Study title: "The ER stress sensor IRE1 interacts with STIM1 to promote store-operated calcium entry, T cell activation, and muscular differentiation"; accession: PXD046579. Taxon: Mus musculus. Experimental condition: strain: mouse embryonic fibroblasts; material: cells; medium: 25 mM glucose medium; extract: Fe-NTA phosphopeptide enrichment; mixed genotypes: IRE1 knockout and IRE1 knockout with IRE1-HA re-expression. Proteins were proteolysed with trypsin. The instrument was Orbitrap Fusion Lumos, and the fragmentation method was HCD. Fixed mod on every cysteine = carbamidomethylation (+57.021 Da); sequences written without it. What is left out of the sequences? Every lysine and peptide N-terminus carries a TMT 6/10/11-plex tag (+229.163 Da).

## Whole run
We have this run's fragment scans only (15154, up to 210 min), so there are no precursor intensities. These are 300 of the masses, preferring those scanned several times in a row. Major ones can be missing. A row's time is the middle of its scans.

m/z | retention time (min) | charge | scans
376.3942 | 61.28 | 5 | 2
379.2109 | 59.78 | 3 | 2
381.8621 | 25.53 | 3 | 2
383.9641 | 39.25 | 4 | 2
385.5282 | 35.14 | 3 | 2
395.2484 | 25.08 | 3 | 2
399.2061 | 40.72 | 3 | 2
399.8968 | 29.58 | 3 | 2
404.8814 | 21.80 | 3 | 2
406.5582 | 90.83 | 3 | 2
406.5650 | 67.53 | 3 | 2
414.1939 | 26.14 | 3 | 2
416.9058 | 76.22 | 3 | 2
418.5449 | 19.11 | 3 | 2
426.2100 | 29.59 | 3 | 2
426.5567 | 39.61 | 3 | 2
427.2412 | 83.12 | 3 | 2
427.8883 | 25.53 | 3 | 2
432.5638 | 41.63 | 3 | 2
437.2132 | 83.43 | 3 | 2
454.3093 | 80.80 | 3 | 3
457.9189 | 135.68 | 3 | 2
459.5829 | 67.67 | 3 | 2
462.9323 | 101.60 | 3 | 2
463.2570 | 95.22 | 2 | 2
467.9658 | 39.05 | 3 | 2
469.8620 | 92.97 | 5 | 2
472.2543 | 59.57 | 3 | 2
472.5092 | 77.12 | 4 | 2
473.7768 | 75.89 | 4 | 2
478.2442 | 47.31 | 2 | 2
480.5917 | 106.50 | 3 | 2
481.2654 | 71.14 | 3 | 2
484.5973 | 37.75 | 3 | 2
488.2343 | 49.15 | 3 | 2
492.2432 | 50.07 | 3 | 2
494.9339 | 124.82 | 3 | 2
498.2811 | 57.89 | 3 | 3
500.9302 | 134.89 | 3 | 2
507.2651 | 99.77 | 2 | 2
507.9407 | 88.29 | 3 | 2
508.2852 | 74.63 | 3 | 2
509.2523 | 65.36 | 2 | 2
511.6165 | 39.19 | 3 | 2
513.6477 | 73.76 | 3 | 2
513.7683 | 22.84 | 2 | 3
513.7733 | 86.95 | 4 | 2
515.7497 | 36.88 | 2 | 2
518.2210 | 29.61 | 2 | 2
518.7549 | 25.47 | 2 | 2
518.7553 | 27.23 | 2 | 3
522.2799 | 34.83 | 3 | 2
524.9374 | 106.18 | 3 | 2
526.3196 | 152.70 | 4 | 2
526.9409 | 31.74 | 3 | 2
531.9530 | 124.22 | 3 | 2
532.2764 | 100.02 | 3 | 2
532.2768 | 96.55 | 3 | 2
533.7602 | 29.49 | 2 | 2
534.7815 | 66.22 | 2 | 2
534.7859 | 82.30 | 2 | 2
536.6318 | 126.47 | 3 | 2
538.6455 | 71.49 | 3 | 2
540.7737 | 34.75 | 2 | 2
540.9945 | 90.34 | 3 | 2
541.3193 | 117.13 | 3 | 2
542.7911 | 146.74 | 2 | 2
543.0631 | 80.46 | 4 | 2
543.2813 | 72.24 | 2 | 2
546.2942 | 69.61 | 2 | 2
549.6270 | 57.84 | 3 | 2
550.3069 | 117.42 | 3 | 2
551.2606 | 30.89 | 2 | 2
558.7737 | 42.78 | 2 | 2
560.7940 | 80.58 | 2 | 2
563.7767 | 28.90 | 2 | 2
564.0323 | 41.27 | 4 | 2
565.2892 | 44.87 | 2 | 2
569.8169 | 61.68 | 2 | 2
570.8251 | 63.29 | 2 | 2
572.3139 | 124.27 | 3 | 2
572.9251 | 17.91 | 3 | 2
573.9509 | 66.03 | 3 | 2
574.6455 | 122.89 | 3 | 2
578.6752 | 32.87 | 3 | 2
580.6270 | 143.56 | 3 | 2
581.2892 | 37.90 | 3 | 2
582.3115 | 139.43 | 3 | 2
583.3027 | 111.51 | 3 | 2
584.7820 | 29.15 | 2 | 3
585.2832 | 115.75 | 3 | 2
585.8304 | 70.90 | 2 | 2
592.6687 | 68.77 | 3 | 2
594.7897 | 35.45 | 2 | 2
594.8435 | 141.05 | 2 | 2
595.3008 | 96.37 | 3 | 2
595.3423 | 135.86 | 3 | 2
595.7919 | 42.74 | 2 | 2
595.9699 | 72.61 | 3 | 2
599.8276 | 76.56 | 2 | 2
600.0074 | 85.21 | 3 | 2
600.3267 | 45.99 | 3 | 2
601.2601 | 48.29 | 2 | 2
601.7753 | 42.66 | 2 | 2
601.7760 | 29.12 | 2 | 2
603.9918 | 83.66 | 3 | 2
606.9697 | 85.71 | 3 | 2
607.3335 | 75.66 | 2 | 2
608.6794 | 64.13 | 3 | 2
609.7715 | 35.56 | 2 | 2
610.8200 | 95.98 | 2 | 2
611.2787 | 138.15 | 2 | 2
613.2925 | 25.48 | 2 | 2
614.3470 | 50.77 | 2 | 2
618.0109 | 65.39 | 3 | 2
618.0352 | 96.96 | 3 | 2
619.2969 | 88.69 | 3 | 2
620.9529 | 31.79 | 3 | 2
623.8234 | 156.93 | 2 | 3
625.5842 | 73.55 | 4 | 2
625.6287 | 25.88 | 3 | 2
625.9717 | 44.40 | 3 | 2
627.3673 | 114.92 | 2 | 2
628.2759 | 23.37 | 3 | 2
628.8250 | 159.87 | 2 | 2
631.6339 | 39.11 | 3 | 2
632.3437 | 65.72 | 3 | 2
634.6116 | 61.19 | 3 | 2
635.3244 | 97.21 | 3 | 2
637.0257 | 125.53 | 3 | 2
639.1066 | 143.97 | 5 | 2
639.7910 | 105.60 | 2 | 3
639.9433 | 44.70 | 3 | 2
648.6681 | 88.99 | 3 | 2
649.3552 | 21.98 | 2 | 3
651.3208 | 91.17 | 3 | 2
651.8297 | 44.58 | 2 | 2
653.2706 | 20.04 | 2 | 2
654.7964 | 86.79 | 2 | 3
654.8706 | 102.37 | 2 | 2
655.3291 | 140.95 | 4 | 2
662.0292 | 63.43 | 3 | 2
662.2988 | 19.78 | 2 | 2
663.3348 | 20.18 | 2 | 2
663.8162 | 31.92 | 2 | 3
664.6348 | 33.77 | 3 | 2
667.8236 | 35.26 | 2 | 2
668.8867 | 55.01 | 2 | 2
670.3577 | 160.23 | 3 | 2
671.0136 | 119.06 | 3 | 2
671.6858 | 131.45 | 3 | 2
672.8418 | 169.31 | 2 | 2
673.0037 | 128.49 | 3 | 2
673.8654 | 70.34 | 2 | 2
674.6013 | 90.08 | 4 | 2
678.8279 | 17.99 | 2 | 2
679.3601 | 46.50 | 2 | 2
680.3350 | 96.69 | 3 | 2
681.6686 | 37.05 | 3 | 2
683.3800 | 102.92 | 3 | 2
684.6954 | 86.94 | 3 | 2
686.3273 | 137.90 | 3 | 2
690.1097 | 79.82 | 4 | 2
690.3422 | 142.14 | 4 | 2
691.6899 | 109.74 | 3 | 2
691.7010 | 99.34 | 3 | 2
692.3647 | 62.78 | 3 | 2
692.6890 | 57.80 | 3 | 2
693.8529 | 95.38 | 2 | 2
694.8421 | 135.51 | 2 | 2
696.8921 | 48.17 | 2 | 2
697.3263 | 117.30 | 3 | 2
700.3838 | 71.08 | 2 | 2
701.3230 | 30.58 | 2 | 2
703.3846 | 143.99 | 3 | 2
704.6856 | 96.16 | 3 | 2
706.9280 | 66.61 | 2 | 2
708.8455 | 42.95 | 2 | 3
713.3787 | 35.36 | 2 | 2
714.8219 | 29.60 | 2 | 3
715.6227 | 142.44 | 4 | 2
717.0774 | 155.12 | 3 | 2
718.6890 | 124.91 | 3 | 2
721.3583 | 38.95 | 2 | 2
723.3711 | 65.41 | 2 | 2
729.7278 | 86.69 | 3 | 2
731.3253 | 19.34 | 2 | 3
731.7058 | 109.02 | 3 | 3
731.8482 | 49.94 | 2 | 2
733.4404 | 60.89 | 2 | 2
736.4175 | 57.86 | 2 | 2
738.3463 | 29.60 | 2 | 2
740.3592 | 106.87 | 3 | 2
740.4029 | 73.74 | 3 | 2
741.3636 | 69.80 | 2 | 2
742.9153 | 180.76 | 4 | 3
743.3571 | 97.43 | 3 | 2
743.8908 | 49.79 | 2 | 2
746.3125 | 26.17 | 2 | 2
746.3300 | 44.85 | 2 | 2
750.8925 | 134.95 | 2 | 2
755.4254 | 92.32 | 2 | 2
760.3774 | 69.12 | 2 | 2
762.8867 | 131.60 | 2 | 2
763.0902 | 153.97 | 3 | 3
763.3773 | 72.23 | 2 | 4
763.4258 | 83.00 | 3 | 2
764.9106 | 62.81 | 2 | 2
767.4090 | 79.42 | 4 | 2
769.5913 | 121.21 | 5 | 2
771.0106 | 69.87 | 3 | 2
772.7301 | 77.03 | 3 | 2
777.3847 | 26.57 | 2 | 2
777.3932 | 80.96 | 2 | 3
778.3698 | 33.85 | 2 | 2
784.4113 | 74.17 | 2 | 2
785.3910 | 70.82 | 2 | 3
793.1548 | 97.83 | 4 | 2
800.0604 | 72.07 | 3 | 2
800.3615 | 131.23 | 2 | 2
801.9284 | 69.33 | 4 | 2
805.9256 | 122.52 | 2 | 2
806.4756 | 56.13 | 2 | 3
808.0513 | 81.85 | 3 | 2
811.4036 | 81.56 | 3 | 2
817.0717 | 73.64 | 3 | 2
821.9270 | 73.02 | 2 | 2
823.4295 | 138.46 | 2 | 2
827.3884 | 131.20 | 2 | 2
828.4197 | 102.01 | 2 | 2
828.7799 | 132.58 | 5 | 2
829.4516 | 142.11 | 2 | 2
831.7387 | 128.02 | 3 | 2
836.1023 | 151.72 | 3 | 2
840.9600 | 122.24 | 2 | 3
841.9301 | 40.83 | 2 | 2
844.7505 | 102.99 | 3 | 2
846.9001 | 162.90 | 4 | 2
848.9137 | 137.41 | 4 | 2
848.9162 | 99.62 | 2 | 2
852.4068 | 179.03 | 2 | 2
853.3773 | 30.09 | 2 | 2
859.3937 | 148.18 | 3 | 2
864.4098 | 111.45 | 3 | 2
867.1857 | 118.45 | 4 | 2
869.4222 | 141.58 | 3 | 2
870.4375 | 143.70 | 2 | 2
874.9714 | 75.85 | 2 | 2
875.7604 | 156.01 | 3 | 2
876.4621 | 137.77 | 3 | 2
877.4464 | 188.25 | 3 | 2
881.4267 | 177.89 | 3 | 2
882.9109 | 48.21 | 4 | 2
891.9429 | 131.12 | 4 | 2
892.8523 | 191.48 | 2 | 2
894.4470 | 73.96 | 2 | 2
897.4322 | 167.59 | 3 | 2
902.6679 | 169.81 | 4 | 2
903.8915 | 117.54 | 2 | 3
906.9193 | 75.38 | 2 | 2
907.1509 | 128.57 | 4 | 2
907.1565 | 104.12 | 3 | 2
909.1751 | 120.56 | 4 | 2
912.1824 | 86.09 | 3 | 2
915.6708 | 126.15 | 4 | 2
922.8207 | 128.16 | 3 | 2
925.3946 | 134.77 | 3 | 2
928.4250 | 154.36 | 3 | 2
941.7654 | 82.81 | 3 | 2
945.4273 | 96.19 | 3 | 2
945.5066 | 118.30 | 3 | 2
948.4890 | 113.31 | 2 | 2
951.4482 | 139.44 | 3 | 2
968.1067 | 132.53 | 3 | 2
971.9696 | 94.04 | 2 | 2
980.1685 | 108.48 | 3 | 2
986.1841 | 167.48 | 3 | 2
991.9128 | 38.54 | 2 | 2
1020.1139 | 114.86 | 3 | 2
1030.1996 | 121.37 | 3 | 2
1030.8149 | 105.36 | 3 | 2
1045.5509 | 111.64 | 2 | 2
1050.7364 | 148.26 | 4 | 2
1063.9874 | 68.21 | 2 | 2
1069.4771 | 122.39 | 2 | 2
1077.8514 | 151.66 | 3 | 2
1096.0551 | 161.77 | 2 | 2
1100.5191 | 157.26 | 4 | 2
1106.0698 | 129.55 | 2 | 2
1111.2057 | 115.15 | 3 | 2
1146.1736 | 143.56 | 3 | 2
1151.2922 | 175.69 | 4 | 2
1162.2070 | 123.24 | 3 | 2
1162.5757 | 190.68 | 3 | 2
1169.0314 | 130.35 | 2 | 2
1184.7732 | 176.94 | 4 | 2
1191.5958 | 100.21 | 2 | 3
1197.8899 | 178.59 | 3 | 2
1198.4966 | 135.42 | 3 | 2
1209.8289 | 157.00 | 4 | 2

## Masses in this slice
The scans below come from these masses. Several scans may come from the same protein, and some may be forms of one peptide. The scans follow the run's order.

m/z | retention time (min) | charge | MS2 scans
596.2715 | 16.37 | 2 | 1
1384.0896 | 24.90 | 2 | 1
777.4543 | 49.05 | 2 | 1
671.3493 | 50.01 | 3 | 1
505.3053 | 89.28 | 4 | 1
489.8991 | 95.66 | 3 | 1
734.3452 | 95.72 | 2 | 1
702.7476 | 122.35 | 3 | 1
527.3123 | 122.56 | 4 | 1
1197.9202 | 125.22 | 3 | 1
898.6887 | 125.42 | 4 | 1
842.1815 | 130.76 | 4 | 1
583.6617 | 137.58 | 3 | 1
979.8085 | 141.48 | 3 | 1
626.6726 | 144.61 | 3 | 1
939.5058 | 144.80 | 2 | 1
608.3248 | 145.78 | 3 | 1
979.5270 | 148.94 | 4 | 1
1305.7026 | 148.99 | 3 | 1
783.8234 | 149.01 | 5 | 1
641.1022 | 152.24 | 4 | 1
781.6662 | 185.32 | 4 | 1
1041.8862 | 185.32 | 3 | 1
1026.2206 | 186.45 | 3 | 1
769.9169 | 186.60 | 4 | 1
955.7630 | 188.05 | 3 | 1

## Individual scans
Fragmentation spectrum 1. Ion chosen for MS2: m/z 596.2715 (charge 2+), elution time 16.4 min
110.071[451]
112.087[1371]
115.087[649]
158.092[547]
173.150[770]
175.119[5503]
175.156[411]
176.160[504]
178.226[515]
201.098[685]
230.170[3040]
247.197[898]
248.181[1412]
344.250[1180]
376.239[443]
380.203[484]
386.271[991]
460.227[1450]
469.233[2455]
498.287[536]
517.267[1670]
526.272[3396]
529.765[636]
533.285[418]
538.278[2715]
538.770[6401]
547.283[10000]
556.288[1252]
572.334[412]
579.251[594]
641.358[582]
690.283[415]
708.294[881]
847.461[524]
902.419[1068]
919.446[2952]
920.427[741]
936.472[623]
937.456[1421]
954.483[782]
Marked peaks: 175.119: y1 +R | 386.271: b1 +R | 572.334: b3 +EG | 158.092: y1-NH3 | 579.251: y5-H3PO4 | 708.294: y6-H3PO4 | 498.287: b2-NH3 | 641.358: b4-H3PO4 | 919.446: b6-H3PO4 | 460.227: b6-H3PO4^2 | 547.283: parent-H3PO4^2 | 112.087: immonium R-NH3 | 230.170: tag ion
Assignment: REGS[+79.9663]YDR, secure
Protein: Nuclear receptor coactivator 5 (Ncoa5, Q91W39)

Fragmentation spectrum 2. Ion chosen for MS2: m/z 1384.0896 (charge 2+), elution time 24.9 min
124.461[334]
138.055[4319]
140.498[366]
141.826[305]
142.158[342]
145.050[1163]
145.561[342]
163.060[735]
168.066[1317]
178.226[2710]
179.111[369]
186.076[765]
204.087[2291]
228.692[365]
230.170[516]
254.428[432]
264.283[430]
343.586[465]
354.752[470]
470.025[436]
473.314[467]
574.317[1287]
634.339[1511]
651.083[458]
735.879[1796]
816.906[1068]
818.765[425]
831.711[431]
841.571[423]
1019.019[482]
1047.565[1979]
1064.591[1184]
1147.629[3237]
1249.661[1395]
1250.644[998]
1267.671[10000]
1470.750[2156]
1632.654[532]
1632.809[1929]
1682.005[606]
Marked peaks: 1249.661: b9 | 230.170: tag ion
Assignment: NISISNDYLCPET[+79.9663]FHPNNS[+79.9663]R, uncertain
Protein: Uncharacterized protein (Gldnos, Q3UFY9), if the peptide is right

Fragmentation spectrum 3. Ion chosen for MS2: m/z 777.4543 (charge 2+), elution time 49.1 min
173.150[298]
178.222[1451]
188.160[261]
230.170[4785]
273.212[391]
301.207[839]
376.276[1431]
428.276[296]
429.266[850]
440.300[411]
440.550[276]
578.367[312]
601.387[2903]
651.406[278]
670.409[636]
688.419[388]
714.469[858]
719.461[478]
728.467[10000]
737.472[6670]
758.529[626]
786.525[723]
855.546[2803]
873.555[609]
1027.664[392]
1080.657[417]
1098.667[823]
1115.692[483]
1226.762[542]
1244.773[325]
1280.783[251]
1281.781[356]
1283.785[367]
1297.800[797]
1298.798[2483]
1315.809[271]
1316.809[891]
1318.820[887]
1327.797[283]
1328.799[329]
Marked peaks: 376.276: y1 +K | 601.387: y3 +PQ | 301.207: b1 +A | 429.266: b2 +Q | 786.525: b3 +K | 670.409: y4-H3PO4 | 1027.664: y5-H3PO4 | 578.367: y6-H3PO4^2 | 855.546: b4-H3PO4 | 428.276: b4-H3PO4^2 | 1080.657: b6-H3PO4 | 273.212: a1 | 758.529: a3 | 728.467: parent-H3PO4^2 | 230.170: tag ion
Assignment: AQKS[+79.9663]PQK, secure
Protein: Band 4.1-like protein 1 (Epb41l1, Q9Z2H5)

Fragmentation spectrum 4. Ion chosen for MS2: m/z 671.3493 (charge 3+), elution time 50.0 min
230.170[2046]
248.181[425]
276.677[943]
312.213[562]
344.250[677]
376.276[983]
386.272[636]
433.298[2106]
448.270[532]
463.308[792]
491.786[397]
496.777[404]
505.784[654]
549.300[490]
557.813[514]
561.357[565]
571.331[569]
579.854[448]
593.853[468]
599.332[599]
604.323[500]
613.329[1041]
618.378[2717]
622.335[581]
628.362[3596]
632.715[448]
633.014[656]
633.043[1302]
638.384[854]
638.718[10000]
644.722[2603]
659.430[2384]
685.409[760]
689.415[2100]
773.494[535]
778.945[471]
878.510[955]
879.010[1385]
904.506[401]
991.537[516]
Marked peaks: 376.276: y1 +K | 433.298: y2 +G | 561.357: y3 +Q | 618.378: y4 +G | 689.415: y5 +A | 904.506: y7 +SQ | 991.537: y8 +S | 386.272: b1 +R | 276.677: b3-H3PO4^2 | 505.784: b8-H3PO4^2 | 549.300: b9-H3PO4^2 | 613.329: b10-H3PO4^2 | 622.335: a3 | 230.170: tag ion
Assignment: RPS[+79.9663]VGSQSSQAGQGK, favoured; else RPSVGS[+79.9663]QSSQAGQGK, outside chance
Localization is not certain.
Protein: Histone lysine demethylase PHF8 (Phf8, Q80TJ7)

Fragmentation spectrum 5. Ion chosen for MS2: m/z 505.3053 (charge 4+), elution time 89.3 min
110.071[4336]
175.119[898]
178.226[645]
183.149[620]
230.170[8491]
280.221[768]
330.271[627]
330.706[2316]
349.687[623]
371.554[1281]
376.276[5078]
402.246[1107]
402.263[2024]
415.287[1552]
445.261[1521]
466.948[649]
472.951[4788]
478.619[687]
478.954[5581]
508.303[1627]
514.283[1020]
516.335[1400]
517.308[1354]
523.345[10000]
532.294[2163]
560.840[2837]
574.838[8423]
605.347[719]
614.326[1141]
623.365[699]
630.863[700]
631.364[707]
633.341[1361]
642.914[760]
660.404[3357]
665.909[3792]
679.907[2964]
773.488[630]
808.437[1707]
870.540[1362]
Marked peaks: 376.276: y1 +K | 523.345: y2 +F | 660.404: y3 +H | 330.706: y3^2 | 773.488: y4 +L | 870.540: y5 +P | 642.914: y7^2 +GK | 445.261: b3 +GTG | 532.294: b4 +S | 633.341: b5 +T | 574.838: b8^2 +TGK | 623.365: b9^2 +P | 679.907: b10^2 +L | 514.283: b4-H2O | 605.347: a5 | 415.287: int GK | 516.335: int TGK | 110.071: immonium H | 230.170: tag ion
Assignment: GTGSTTGKPLHFK, secure
Protein: Peptidyl-prolyl cis-trans isomerase D (Ppid, Q9CR16)

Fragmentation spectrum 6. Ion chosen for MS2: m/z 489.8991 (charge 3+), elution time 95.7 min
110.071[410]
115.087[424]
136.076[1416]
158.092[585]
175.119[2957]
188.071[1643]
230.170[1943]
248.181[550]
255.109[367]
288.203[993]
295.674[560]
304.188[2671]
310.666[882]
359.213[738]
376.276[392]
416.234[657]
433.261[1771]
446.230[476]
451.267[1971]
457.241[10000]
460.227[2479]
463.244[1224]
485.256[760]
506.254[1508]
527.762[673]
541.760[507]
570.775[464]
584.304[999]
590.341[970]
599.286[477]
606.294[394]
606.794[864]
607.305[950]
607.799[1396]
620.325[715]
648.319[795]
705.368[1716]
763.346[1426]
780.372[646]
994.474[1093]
Marked peaks: 175.119: y1 +R | 288.203: y2 +L | 451.267: y3 +Y | 304.188: y4^2 +R | 359.213: b1 +E | 416.234: b2 +G | 158.092: y1-NH3 | 590.341: y4-NH3 | 295.674: y4-NH3^2 | 705.368: y5-NH3 | 506.254: y8-H3PO4^2 | 485.256: b3-H3PO4 | 648.319: b4-H3PO4 | 763.346: b5-H3PO4 | 460.227: b6-H3PO4^2 | 541.760: b7-H3PO4^2 | 457.241: parent-H3PO4^3 | 136.076: immonium Y | 230.170: tag ion
Assignment: EGS[+79.9663]YDRYLR, secure
Protein: Nuclear receptor coactivator 5 (Ncoa5, Q91W39)

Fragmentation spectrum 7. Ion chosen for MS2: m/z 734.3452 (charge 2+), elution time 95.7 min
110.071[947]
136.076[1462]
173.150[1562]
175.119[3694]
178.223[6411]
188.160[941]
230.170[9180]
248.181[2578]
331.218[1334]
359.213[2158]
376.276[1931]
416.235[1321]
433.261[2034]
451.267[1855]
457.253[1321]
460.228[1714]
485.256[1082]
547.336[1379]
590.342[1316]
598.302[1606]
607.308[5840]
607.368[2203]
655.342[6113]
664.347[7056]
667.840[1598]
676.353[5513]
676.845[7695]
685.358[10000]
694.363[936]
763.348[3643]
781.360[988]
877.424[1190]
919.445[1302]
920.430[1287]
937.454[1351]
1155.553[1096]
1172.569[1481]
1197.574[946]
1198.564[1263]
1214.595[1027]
The same neutral mass as scan 6, in a different charge state and at about the same time. Shared peaks include that scan's b1, b2, y1 and y3.
Marked peaks: 175.119: y1 +R | 451.267: y3 +YL | 607.368: y4 +R | 359.213: b1 +E | 416.235: b2 +G | 590.342: y4-NH3 | 485.256: b3-H3PO4 | 763.348: b5-H3PO4 | 919.445: b6-H3PO4 | 460.228: b6-H3PO4^2 | 598.302: b8-H3PO4^2 | 331.218: a1 | 685.358: parent-H3PO4^2 | 136.076: immonium Y | 230.170: tag ion
Assignment: EGS[+79.9663]YDRYLR, secure
Protein: Nuclear receptor coactivator 5 (Ncoa5, Q91W39)

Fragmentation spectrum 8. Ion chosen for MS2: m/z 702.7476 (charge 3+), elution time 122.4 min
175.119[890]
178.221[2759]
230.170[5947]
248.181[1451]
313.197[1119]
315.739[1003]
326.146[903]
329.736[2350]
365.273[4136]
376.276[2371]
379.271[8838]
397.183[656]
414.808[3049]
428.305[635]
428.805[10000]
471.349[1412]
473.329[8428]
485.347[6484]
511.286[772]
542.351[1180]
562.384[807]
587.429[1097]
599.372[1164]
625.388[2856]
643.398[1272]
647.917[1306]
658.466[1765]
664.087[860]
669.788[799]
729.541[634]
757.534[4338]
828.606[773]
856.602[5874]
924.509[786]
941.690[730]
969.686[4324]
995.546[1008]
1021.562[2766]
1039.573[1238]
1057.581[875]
Marked peaks: 376.276: y1 +K | 473.329: y2 +P | 587.429: b1 +K | 658.466: b2 +A | 329.736: b2^2 | 757.534: b3 +V | 379.271: b3^2 | 856.602: b4 +V | 428.805: b4^2 | 969.686: b5 +L | 485.347: b5^2 | 562.384: b7^2 +PG | 647.917: b9^2 +GN | 542.351: y3-H3PO4 | 643.398: y4-H3PO4 | 1039.573: y9-H3PO4 | 729.541: a3 | 828.606: a4 | 941.690: a5 | 326.146: int PGGN | 397.183: int PGGNA | 230.170: tag ion
Assignment: KAVVLPGGNATS[+79.9663]PK, probable
Protein: Zinc finger protein 687 (Znf687, Q9D2D7)

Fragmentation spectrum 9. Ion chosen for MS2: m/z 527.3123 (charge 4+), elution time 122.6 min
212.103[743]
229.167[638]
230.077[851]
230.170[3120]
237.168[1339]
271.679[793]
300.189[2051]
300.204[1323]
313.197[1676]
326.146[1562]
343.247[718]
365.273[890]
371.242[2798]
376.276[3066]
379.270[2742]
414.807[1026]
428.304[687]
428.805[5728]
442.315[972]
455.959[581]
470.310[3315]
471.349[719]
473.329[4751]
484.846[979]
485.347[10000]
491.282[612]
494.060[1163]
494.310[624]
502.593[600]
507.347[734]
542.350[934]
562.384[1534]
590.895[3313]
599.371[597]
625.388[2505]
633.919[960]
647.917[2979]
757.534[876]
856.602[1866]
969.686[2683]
Same neutral mass as scan 8, at another charge and at about the same time. Recurring here: that scan's b4, b4^2, b5, b5^2, b7^2, b9^2, y1 and y2.
Marked peaks: 376.276: y1 +K | 473.329: y2 +P | 237.168: y2^2 | 757.534: b3 +KAV | 379.270: b3^2 | 856.602: b4 +V | 428.805: b4^2 | 969.686: b5 +L | 485.347: b5^2 | 562.384: b7^2 +PG | 590.895: b8^2 +G | 647.917: b9^2 +N | 542.350: y3-H3PO4 | 271.679: y3-H3PO4^2 | 212.103: int PGG | 326.146: int PGGN | 230.170: tag ion
Assignment: KAVVLPGGNATS[+79.9663]PK, secure
Protein: Zinc finger protein 687 (Znf687, Q9D2D7)

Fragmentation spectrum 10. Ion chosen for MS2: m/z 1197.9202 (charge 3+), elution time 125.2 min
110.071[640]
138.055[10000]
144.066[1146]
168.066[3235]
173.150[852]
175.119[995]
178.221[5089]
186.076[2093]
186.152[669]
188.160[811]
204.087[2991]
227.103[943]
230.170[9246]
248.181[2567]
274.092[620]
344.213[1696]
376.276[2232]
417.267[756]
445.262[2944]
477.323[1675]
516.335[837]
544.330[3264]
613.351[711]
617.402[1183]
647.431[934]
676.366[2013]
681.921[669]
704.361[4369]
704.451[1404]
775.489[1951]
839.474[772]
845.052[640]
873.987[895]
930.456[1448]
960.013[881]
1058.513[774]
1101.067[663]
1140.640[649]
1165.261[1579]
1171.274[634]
Marked peaks: 376.276: y1 +K | 477.323: y2 +T | 647.431: y4 +GI | 704.451: y5 +G | 775.489: y6 +A | 617.402: y8^2 +TK | 681.921: y9^2 +E | 839.474: y12^2 +GEE | 344.213: b1 +N | 445.262: b2 +T | 544.330: b3 +V | 704.361: b4 +C | 930.456: b6 +PE | 1058.513: b7 +Q | 873.987: y13-H3PO4^2 | 960.013: y15-H3PO4^2 | 417.267: a2 | 516.335: a3 | 676.366: a4 | 1165.261: parent-H3PO4^3 | 230.170: tag ion
Assignment: NTVCPEQSESLTGDS[+79.9663]GEEETKAGGITK, probable; else NTVCPEQS[+79.9663]ESLTGDSGEEETKAGGITK, outside chance
Localization is not certain.
Protein: Zinc finger protein 687 (Znf687, Q9D2D7)

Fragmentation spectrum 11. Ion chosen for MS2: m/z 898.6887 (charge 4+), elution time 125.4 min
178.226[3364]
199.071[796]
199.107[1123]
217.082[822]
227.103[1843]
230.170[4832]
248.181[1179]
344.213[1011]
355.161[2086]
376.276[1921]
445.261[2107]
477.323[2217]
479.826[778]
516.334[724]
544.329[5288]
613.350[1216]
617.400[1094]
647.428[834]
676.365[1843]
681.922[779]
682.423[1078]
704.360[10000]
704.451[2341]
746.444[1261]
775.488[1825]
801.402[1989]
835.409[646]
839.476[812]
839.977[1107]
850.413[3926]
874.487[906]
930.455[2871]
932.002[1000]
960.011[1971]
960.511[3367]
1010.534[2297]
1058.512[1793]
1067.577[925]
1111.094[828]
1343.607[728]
Same neutral mass as scan 10, in a different charge state and at about the same time. Shared peaks include that scan's y1, y2, y4, y5, y6, y8^2, y9^2 and y12^2.
Marked peaks: 376.276: y1 +K | 477.323: y2 +T | 647.428: y4 +GI | 704.451: y5 +G | 775.488: y6 +A | 617.400: y8^2 +TK | 681.922: y9^2 +E | 746.444: y10^2 +E | 839.476: y12^2 +GE | 344.213: b1 +N | 445.261: b2 +T | 544.329: b3 +V | 704.360: b4 +C | 930.455: b6 +PE | 1058.512: b7 +Q | 960.011: y15-H3PO4^2 | 1010.534: y16-H3PO4^2 | 1343.607: b10-H2O | 516.334: a3 | 676.365: a4 | 199.071: int SE-H2O | 199.107: int PE-CO | 217.082: int SE | 227.103: int PE | 355.161: int PEQ | 230.170: tag ion | 682.423: y9^2 isotope | 839.977: y12^2 isotope | 960.511: y15-H3PO4^2 isotope
Assignment: NTVCPEQSESLTGDS[+79.9663]GEEETKAGGITK, probable; else NTVCPEQSESLT[+79.9663]GDSGEEETKAGGITK, outside chance
Localization is not certain.
Protein: Zinc finger protein 687 (Znf687, Q9D2D7)

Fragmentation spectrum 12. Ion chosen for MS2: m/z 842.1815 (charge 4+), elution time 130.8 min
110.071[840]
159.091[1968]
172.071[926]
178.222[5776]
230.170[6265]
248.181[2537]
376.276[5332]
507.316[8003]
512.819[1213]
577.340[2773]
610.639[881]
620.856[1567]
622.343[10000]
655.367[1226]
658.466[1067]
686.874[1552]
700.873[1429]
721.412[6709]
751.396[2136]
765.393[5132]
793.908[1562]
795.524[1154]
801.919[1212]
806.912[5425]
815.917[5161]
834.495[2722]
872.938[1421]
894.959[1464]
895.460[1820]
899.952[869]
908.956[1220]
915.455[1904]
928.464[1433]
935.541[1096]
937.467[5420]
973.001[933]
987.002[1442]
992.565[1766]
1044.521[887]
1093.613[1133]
Marked peaks: 376.276: y1 +K | 507.316: y2 +M | 622.343: y3 +D | 721.412: y4 +V | 834.495: y5 +L | 935.541: y6 +T | 992.565: y7 +G | 1093.613: y8 +T | 658.466: b2 +AK | 795.524: b3 +H | 512.819: b5^2 +TQ | 577.340: b6^2 +E | 620.856: b7^2 +S | 700.873: b8^2 +C | 765.393: b9^2 +E | 815.917: b10^2 +T | 908.956: b11^2 +W | 937.467: b12^2 +G | 987.002: b13^2 +V | 915.455: b21^3 | 806.912: b10-H2O^2 | 899.952: b11-H2O^2 | 928.464: b12-H2O^2 | 172.071: int NG | 110.071: immonium H | 159.091: immonium W | 230.170: tag ion
Assignment: AKHTQESCETWGVNGETGTLVDMK, secure
Protein: T-complex protein 1 subunit gamma (Cct3, P80318)

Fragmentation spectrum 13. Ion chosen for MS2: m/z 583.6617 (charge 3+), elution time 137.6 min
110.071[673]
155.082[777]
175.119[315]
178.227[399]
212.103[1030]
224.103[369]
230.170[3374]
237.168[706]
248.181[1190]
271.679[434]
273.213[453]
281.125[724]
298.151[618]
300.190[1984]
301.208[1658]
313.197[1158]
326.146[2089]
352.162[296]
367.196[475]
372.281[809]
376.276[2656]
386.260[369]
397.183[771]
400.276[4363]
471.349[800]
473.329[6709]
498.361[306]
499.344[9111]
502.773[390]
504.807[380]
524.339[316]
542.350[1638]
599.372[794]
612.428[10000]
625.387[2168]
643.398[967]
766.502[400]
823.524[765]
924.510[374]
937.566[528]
Relative to scan 9, the neutral mass is about 357.26 Da lighter. The peaks in common include scan 9's y1, y2 and y2^2. Moved by the same mass: that scan's b3 to 400.276 (b2 here), b4 to 499.344 (b3 here), b5 to 612.428 (b4 here).
Marked peaks: 376.276: y1 +K | 473.329: y2 +P | 237.168: y2^2 | 301.208: b1 +A | 400.276: b2 +V | 499.344: b3 +V | 612.428: b4 +L | 766.502: b6 +PG | 823.524: b7 +G | 937.566: b8 +N | 542.350: y3-H3PO4 | 271.679: y3-H3PO4^2 | 643.398: y4-H3PO4 | 273.213: a1 | 372.281: a2 | 471.349: a3 | 155.082: int PG | 212.103: int PGG | 326.146: int PGGN | 397.183: int PGGNA | 230.170: tag ion
Assignment: AVVLPGGNATS[+79.9663]PK, secure
Protein: Zinc finger protein 687 (Znf687, Q9D2D7)

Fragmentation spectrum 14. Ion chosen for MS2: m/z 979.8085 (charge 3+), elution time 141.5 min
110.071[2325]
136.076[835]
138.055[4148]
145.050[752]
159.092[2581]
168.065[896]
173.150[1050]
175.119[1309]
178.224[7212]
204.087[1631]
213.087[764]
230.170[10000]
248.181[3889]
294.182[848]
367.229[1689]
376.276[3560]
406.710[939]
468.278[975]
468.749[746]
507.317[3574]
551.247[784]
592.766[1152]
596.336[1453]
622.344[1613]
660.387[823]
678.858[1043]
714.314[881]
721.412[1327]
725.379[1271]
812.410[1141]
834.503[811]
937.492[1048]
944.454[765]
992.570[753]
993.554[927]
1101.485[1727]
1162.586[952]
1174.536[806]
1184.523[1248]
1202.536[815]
Relative to scan 12, this peptide measures about 428.29 Da lighter. Recurring here: that scan's y1, y2, y3, y4, y5 and y7. Moved by the same mass, divided by the ion's charge: scan 12's b3 to 367.229 (b1 here), b7^2 to 406.710 (b5^2 here), b9^2 to 551.247 (b7^2 here).
Marked peaks: 376.276: y1 +K | 507.317: y2 +M | 622.344: y3 +D | 721.412: y4 +V | 834.503: y5 +L | 992.570: y7 +GT | 367.229: b1 +H | 468.278: b2 +T | 596.336: b3 +Q | 725.379: b4 +E | 812.410: b5 +S | 406.710: b5^2 | 1101.485: b7 +CE | 551.247: b7^2 | 1202.536: b8 +T | 1184.523: b8-H2O | 592.766: b8-H2O^2 | 714.314: b10-H2O^2 | 1174.536: a8 | 110.071: immonium H | 159.092: immonium W | 230.170: tag ion
Assignment: HTQESCETWGVNGETGTLVDMK, secure
Protein: T-complex protein 1 subunit gamma (Cct3, P80318)

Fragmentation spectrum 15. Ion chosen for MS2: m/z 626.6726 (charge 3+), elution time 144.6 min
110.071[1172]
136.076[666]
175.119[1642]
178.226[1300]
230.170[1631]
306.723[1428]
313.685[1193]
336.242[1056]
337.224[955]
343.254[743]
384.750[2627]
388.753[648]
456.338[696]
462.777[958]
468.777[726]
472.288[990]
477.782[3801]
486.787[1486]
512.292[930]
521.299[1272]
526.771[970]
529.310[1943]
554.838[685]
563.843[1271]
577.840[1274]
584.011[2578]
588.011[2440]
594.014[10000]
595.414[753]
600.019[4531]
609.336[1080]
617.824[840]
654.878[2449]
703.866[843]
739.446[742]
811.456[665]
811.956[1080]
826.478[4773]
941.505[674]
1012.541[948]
Marked peaks: 175.119: y1 +R | 472.288: y4 +PIS | 529.310: y5 +G | 313.685: y6^2 +P | 739.446: y7 +L | 826.478: y8 +S | 941.505: y9 +D | 1012.541: y10 +A | 343.254: b1 +L | 456.338: b2 +L | 306.723: b3^2 +R | 526.771: b7^2 | 703.866: b11^2 | 609.336: y6-NH3 | 595.414: b3-NH3 | 384.750: b5-H3PO4^2 | 477.782: b7-H3PO4^2 | 521.299: b8-H3PO4^2 | 577.840: b9-H3PO4^2 | 617.824: b9-H2O^2 | 654.878: b11-H3PO4^2 | 594.014: parent-H3PO4^3 | 230.170: tag ion
Assignment: LLRSS[+79.9663]ADSLPGPISR, favoured; else LLRS[+79.9663]SADSLPGPISR, outside chance
Localization is not certain.
Protein: Nuclear receptor coactivator 5 (Ncoa5, Q91W39)

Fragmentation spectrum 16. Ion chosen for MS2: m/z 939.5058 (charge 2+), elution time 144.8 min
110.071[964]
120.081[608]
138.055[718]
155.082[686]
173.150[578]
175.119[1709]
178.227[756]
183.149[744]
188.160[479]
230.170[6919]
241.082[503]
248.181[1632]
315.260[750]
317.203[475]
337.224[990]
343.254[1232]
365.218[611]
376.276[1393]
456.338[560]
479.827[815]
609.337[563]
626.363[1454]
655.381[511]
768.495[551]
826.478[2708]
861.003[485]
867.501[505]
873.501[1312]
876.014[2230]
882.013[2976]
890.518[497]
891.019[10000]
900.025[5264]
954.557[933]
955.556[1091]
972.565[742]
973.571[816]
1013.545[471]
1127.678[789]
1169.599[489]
Marked peaks: 175.119: y1 +R | 626.363: y6 | 826.478: y8 +SL | 343.254: b1 +L | 456.338: b2 +L | 609.337: y6-NH3 | 768.495: b5-H3PO4 | 954.557: b7-H3PO4 | 315.260: a1 | 890.518: parent-H3PO4^2 | 230.170: tag ion | 955.556: b7-H3PO4 isotope
Assignment: LLRSS[+79.9663]ADSLPGPISR, uncertain; else LLRS[+79.9663]SADSLPGPISR, outside chance
Localization is not certain.
Protein: Nuclear receptor coactivator 5 (Ncoa5, Q91W39)

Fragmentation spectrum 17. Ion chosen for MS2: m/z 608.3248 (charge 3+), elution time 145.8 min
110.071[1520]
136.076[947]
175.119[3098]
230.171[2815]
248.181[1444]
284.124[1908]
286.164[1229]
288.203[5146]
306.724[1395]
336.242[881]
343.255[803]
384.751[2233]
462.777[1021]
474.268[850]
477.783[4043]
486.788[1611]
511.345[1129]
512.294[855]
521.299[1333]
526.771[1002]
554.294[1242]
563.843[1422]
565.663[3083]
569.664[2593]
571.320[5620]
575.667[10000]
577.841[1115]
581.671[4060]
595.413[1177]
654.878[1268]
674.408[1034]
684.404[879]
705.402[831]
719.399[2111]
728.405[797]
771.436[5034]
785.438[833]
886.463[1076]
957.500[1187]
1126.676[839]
Marked peaks: 175.119: y1 +R | 288.203: y2 +L | 474.268: y4 +GE | 571.320: y5 +P | 286.164: y5^2 | 684.404: y6 +L | 771.436: y7 +S | 886.463: y8 +D | 957.500: y9 +A | 343.255: b1 +L | 306.724: b3^2 +LR | 526.771: b7^2 | 554.294: y5-NH3 | 595.413: b3-NH3 | 384.751: b5-H3PO4^2 | 477.783: b7-H3PO4^2 | 521.299: b8-H3PO4^2 | 577.841: b9-H3PO4^2 | 654.878: b11-H3PO4^2 | 719.399: b12-H3PO4^2 | 575.667: parent-H3PO4^3 | 284.124: int PGE | 230.171: tag ion
Assignment: LLRSS[+79.9663]ADSLPGELR, favoured; else LLRS[+79.9663]SADSLPGELR, outside chance
Localization is not certain.
Protein: a variant or close relative of Nuclear receptor coactivator 5 (Ncoa5, Q91W39)

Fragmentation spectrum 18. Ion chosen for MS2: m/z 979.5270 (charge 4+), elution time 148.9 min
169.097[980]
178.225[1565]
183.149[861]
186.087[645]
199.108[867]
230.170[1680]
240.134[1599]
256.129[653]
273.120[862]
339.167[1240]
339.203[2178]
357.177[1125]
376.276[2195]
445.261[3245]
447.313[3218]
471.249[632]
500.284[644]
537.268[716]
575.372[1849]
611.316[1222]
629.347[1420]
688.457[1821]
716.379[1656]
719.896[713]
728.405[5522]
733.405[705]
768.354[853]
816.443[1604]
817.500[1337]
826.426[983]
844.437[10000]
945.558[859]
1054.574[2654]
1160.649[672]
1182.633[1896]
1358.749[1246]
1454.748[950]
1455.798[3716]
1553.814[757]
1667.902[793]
Marked peaks: 376.276: y1 +K | 447.313: y2 +A | 575.372: y3 +Q | 688.457: y4 +L | 817.500: y5 +E | 945.558: y6 +Q | 1160.649: y8 +SQ | 1358.749: y10 +PT | 1455.798: y11 +P | 728.405: y11^2 | 445.261: b2 +SQ | 629.347: b4 +PS | 716.379: b5 +S | 844.437: b6 +Q | 1054.574: b8 +PL | 1182.633: b9 +Q | 1454.748: b12 +SGQ | 1553.814: b13 +V | 719.896: y11-NH3^2 | 826.426: b6-H2O | 816.443: a6 | 169.097: int PA | 186.087: int GQ | 199.108: int TP | 240.134: int PAA | 256.129: int PSA | 273.120: int QSG | 339.203: int QPL | 357.177: int PSAT | 611.316: int PLQSGQ | 230.170: tag ion
Assignment: SQPSSQPLQSGQVLPSATPTPAAPPTSQQELQAK, secure
Protein: Nuclear receptor coactivator 5 (Ncoa5, Q91W39)

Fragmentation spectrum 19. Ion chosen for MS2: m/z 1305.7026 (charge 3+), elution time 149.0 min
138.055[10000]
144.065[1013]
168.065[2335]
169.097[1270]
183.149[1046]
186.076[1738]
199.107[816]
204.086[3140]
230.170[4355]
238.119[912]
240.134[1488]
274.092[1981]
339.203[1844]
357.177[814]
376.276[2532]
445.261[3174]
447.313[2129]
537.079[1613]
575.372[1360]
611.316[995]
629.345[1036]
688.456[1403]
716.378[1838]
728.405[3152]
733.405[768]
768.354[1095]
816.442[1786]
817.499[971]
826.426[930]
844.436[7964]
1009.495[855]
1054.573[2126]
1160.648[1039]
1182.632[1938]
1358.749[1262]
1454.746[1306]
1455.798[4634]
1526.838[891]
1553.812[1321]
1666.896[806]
The same neutral mass as scan 18, in a different charge state and at about the same time. Recurring here: that scan's y2, y3, y4, y5, y8, y10, y11 and y11^2.
Marked peaks: 376.276: y1 +K | 447.313: y2 +A | 575.372: y3 +Q | 688.456: y4 +L | 817.499: y5 +E | 1160.648: y8 +SQQ | 1358.749: y10 +PT | 1455.798: y11 +P | 728.405: y11^2 | 1526.838: y12 +A | 445.261: b2 +SQ | 629.345: b4 +PS | 716.378: b5 +S | 844.436: b6 +Q | 1054.573: b8 +PL | 1182.632: b9 +Q | 1454.746: b12 +SGQ | 1553.812: b13 +V | 1666.896: b14 +L | 826.426: b6-H2O | 816.442: a6 | 169.097: int PA | 199.107: int TP | 240.134: int PAA | 339.203: int QPL | 357.177: int PSAT | 611.316: int PLQSGQ | 230.170: tag ion
Assignment: SQPSSQPLQSGQVLPSATPTPAAPPTSQQELQAK, secure
Protein: Nuclear receptor coactivator 5 (Ncoa5, Q91W39)

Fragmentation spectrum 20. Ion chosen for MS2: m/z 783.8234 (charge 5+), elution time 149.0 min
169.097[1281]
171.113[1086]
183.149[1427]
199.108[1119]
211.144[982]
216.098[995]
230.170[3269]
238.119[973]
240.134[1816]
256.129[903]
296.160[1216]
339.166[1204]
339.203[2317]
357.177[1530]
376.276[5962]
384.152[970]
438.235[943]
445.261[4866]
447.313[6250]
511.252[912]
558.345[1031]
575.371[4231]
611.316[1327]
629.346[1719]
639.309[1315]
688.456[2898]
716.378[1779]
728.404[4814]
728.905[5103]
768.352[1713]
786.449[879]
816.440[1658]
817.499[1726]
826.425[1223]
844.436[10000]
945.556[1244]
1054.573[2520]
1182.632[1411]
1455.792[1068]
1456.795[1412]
The same neutral mass as scan 18, in a different charge state and at about the same time. The peaks in common include that scan's y1, y2, y3, y4, y5, y6, y11 and y11^2.
Marked peaks: 376.276: y1 +K | 447.313: y2 +A | 575.371: y3 +Q | 688.456: y4 +L | 817.499: y5 +E | 945.556: y6 +Q | 1455.792: y11 | 728.404: y11^2 | 445.261: b2 +SQ | 629.346: b4 +PS | 716.378: b5 +S | 844.436: b6 +Q | 1054.573: b8 +PL | 1182.632: b9 +Q | 558.345: y3-NH3 | 826.425: b6-H2O | 816.440: a6 | 169.097: int PA | 171.113: int TP-CO | 183.149: int PL-CO | 199.108: int TP | 211.144: int PL | 216.098: int SQ | 238.119: int PSA-H2O | 240.134: int PAA | 256.129: int PSA | 296.160: int PTP | 339.203: int QPL | 357.177: int PSAT | 438.235: int PTPAA | 511.252: int PPTSQ | 611.316: int PLQSGQ | 639.309: int PPTSQQ | 230.170: tag ion | 728.905: y11^2 isotope | 1456.795: y11 isotope
Assignment: SQPSSQPLQSGQVLPSATPTPAAPPTSQQELQAK, probable
Protein: Nuclear receptor coactivator 5 (Ncoa5, Q91W39)

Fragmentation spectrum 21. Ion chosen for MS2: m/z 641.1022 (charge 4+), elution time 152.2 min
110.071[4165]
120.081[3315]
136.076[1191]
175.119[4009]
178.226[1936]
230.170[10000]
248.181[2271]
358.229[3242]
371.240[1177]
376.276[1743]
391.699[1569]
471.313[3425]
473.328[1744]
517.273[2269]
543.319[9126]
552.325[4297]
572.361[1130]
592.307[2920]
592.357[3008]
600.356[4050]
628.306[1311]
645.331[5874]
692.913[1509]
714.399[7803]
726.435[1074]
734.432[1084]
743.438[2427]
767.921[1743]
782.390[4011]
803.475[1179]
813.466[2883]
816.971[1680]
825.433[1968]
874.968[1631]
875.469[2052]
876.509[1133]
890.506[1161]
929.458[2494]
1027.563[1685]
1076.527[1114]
Marked peaks: 175.119: y1 +R | 517.273: y4 +ENV | 645.331: y5 +Q | 782.390: y6 +H | 391.699: y6^2 | 929.458: y7 +F | 1076.527: y8 +F | 767.921: y10^2 +KT | 825.433: y11^2 +D | 874.968: y12^2 +V | 358.229: b1 +Q | 471.313: b2 +I | 600.356: b3 +E | 714.399: b4 +N | 813.466: b5 +V | 1027.563: b7 +VD | 692.913: b8^2 +K | 743.438: b9^2 +T | 816.971: b10^2 +F | 890.506: b11^2 +F | 628.306: y5-NH3 | 734.432: b9-H2O^2 | 572.361: a3 | 110.071: immonium H | 120.081: immonium F | 230.170: tag ion | 875.469: y12^2 isotope
Assignment: QIENVVDKTFFHQENVR, secure
Protein: Large subunit GTPase 1 homolog (Lsg1, Q3UM18)

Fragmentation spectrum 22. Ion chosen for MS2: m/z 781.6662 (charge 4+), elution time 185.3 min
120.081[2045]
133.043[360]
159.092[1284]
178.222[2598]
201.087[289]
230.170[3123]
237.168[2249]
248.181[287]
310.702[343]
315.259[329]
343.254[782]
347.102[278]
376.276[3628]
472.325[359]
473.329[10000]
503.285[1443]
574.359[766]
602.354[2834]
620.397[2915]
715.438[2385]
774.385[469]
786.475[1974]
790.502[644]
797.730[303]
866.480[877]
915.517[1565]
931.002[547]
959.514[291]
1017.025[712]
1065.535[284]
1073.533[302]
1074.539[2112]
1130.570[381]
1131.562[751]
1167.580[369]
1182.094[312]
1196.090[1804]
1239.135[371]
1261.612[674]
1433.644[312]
Marked peaks: 376.276: y1 +K | 473.329: y2 +P | 237.168: y2^2 | 620.397: y3 +F | 310.702: y3^2 | 790.502: y5 +GI | 343.254: b1 +L | 503.285: b2 +C | 602.354: b3 +V | 715.438: b4 +I | 786.475: b5 +A | 915.517: b6 +E | 1261.612: b9 +CGE | 866.480: b11^2 +LK | 931.002: b12^2 +E | 959.514: b13^2 +G | 1017.025: b14^2 +D | 1074.539: b15^2 +D | 1167.580: b16^2 +W | 1196.090: b17^2 +G | 1065.535: b15-H2O^2 | 315.259: a1 | 574.359: a3 | 201.087: int AE | 347.102: int ECG | 120.081: immonium F | 133.043: immonium C(cam) | 159.092: immonium W | 230.170: tag ion
Assignment: LCVIAECGELKEGDDWGIFPK, secure
Protein: Peptidyl-prolyl cis-trans isomerase D (Ppid, Q9CR16)

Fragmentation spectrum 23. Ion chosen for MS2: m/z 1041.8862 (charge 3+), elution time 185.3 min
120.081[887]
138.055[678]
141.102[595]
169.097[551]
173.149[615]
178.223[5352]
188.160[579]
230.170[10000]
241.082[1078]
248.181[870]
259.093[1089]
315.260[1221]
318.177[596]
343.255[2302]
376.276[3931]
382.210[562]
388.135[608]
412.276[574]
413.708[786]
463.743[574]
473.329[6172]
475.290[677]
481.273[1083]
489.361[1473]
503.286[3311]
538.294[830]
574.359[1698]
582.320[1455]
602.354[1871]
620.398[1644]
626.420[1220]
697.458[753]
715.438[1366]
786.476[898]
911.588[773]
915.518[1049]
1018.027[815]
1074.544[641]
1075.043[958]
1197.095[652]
The same neutral mass as scan 22, at another charge and at about the same time. Shared peaks include scan 22's b3, b4, b5, b6, b15^2, y1, y2 and y3.
Marked peaks: 376.276: y1 +K | 473.329: y2 +P | 620.398: y3 +F | 343.255: b1 +L | 503.286: b2 +C | 602.354: b3 +V | 715.438: b4 +I | 786.476: b5 +A | 915.518: b6 +E | 1074.544: b15^2 | 315.260: a1 | 475.290: a2 | 574.359: a3 | 120.081: immonium F | 230.170: tag ion | 1075.043: b15^2 isotope
Assignment: LCVIAECGELKEGDDWGIFPK, secure
Protein: Peptidyl-prolyl cis-trans isomerase D (Ppid, Q9CR16)

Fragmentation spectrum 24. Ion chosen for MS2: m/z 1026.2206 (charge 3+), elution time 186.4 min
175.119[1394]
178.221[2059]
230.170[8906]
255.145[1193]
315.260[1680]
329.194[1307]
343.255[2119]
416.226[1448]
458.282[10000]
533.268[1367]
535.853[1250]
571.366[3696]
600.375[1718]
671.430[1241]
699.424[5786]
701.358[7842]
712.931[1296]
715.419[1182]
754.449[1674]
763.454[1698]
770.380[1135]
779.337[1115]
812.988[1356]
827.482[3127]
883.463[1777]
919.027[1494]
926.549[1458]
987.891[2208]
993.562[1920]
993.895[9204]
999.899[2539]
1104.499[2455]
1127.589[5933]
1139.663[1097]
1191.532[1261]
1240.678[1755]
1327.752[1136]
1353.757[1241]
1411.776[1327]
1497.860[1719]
Marked peaks: 175.119: y1 +R | 329.194: y3 +GP | 416.226: y4 +S | 701.358: y7 +PST | 343.255: b1 +L | 458.282: b2 +D | 571.366: b3 +L | 699.424: b4 +Q | 827.482: b5 +Q | 1127.589: b8 +GQD | 1240.678: b9 +L | 1353.757: b10 +L | 255.145: y2-NH3 | 770.380: y8-H3PO4 | 883.463: y9-H3PO4 | 1327.752: y11-H3PO4 | 1497.860: y13-H3PO4 | 926.549: y16-H3PO4^2 | 1139.663: b17-H3PO4^2 | 315.260: a1 | 671.430: a4 | 993.562: parent-H3PO4^3 | 230.170: tag ion
Assignment: LDLQQGQDLLQGLSKLS[+79.9663]PSTSGPR, secure
Protein: Putative helicase MOV-10 (Mov10, P23249)

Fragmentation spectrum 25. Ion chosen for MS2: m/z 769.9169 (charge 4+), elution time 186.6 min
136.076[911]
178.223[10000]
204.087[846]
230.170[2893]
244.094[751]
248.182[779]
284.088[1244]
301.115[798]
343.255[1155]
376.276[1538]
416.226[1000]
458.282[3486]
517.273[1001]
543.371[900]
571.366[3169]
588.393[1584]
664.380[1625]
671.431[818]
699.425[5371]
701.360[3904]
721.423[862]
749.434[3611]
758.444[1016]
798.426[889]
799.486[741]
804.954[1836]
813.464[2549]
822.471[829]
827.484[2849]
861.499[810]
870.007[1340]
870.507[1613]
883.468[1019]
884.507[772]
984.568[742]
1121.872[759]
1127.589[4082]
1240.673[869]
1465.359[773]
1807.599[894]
The same neutral mass as scan 24, in a different charge state and at about the same time. The peaks in common include scan 24's b2, b3, b4, b5, b8, b9, y4 and y7.
Marked peaks: 416.226: y4 | 517.273: y5 +T | 701.360: y7 +PS | 798.426: y13^2 | 343.255: b1 +L | 458.282: b2 +D | 571.366: b3 +L | 699.425: b4 +Q | 827.484: b5 +Q | 884.507: b6 +G | 1127.589: b8 +QD | 1240.673: b9 +L | 883.468: y9-H3PO4 | 664.380: y11-H3PO4^2 | 749.434: y13-H3PO4^2 | 813.464: y14-H3PO4^2 | 870.007: y15-H3PO4^2 | 543.371: a3 | 671.431: a4 | 799.486: a5 | 244.094: int QD | 301.115: int GQD | 230.170: tag ion | 870.507: y15-H3PO4^2 isotope
Assignment: LDLQQGQDLLQGLSKLS[+79.9663]PSTSGPR, probable
Protein: Putative helicase MOV-10 (Mov10, P23249)

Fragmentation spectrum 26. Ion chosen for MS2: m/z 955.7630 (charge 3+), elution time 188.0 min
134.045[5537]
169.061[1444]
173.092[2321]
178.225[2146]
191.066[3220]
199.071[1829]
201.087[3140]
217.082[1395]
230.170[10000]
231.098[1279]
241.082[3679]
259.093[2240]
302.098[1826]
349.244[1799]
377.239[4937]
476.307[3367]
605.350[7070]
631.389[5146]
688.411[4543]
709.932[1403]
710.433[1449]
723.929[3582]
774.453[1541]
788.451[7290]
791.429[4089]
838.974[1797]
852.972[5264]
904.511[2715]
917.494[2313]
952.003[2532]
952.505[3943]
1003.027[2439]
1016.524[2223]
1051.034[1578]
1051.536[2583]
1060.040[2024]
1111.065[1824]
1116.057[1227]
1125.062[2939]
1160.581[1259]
Marked peaks: 134.045: y1 +D | 191.066: y2 +G | 377.239: b1 +F | 476.307: b2 +V | 605.350: b3 +E | 791.429: b4 +W | 904.511: b5 +L | 631.389: b6^2 +K | 688.411: b7^2 +N | 723.929: b8^2 +A | 788.451: b9^2 +E | 852.972: b10^2 +E | 917.494: b11^2 +E | 302.098: y3-H2O | 952.003: b12-H3PO4^2 | 1016.524: b13-H3PO4^2 | 1060.040: b14-H3PO4^2 | 349.244: a1 | 173.092: int AE-CO | 199.071: int ES-H2O | 201.087: int AE | 217.082: int ES | 231.098: int EE-CO | 241.082: int EE-H2O | 259.093: int EE | 230.170: tag ion | 952.505: b12-H3PO4^2 isotope
Assignment: FVEWLKNAEEES[+79.9663]ESEAEEGD, probable; else FVEWLKNAEEESES[+79.9663]EAEEGD, outside chance
Localization is not certain.
Protein: eIF5-mimic protein 2 (Bzw1, Q9CQC6)

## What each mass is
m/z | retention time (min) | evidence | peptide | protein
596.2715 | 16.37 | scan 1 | REGS[+79.9663]YDR | Ncoa5
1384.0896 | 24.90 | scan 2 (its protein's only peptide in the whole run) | NISISNDYLCPET[+79.9663]FHPNNS[+79.9663]R (only a guess) | Gldnos, if the peptide is right (rests on one peptide)
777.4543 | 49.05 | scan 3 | AQKS[+79.9663]PQK | Epb41l1
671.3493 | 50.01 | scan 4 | RPS[+79.9663]VGSQSSQAGQGK (site uncertain) | Phf8
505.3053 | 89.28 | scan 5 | GTGSTTGKPLHFK | Ppid
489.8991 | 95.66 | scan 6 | EGS[+79.9663]YDRYLR | Ncoa5
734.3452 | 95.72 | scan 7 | EGS[+79.9663]YDRYLR | Ncoa5
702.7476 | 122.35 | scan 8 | KAVVLPGGNATS[+79.9663]PK | Znf687
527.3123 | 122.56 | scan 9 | KAVVLPGGNATS[+79.9663]PK | Znf687
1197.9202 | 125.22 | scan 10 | NTVCPEQSESLTGDS[+79.9663]GEEETKAGGITK (site uncertain) | Znf687
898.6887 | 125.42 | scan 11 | NTVCPEQSESLTGDS[+79.9663]GEEETKAGGITK (site uncertain) | Znf687
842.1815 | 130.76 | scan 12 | AKHTQESCETWGVNGETGTLVDMK | Cct3
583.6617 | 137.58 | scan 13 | AVVLPGGNATS[+79.9663]PK | Znf687
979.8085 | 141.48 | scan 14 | HTQESCETWGVNGETGTLVDMK | Cct3
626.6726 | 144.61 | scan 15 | LLRSS[+79.9663]ADSLPGPISR (site uncertain) | Ncoa5
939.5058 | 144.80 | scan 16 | LLRSS[+79.9663]ADSLPGPISR (site uncertain) | Ncoa5
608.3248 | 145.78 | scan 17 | LLRSS[+79.9663]ADSLPGELR (site uncertain) | a variant or close relative of Ncoa5
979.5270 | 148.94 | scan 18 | SQPSSQPLQSGQVLPSATPTPAAPPTSQQELQAK | Ncoa5
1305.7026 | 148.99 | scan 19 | SQPSSQPLQSGQVLPSATPTPAAPPTSQQELQAK | Ncoa5
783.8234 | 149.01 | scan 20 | SQPSSQPLQSGQVLPSATPTPAAPPTSQQELQAK | Ncoa5
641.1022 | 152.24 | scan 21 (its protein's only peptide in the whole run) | QIENVVDKTFFHQENVR | Lsg1 (rests on one peptide)
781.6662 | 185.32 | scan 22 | LCVIAECGELKEGDDWGIFPK | Ppid
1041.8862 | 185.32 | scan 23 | LCVIAECGELKEGDDWGIFPK | Ppid
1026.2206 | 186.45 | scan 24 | LDLQQGQDLLQGLSKLS[+79.9663]PSTSGPR | Mov10
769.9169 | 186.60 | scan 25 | LDLQQGQDLLQGLSKLS[+79.9663]PSTSGPR | Mov10
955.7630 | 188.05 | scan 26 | FVEWLKNAEEES[+79.9663]ESEAEEGD (site uncertain) | Bzw1

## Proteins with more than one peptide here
- Scans 1, 6, 7, 15, 16, 17, 18, 19 and 20: 5 peptides of Nuclear receptor coactivator 5 (Ncoa5, Q91W39) or of its close relatives.
- Scans 5, 22 and 23: 2 peptides of Peptidyl-prolyl cis-trans isomerase D (Ppid, Q9CR16). These scans cover residues 57-69 and 175-195 of its 370 residues.
- Scans 8, 9, 10, 11 and 13: 3 peptides of Zinc finger protein 687 (Znf687, Q9D2D7). These scans cover residues 90-116 and 422-435 of its 1237 residues.
- Scans 12 and 14: 2 peptides of T-complex protein 1 subunit gamma (Cct3, P80318). These scans cover residues 468-491 of its 545 residues.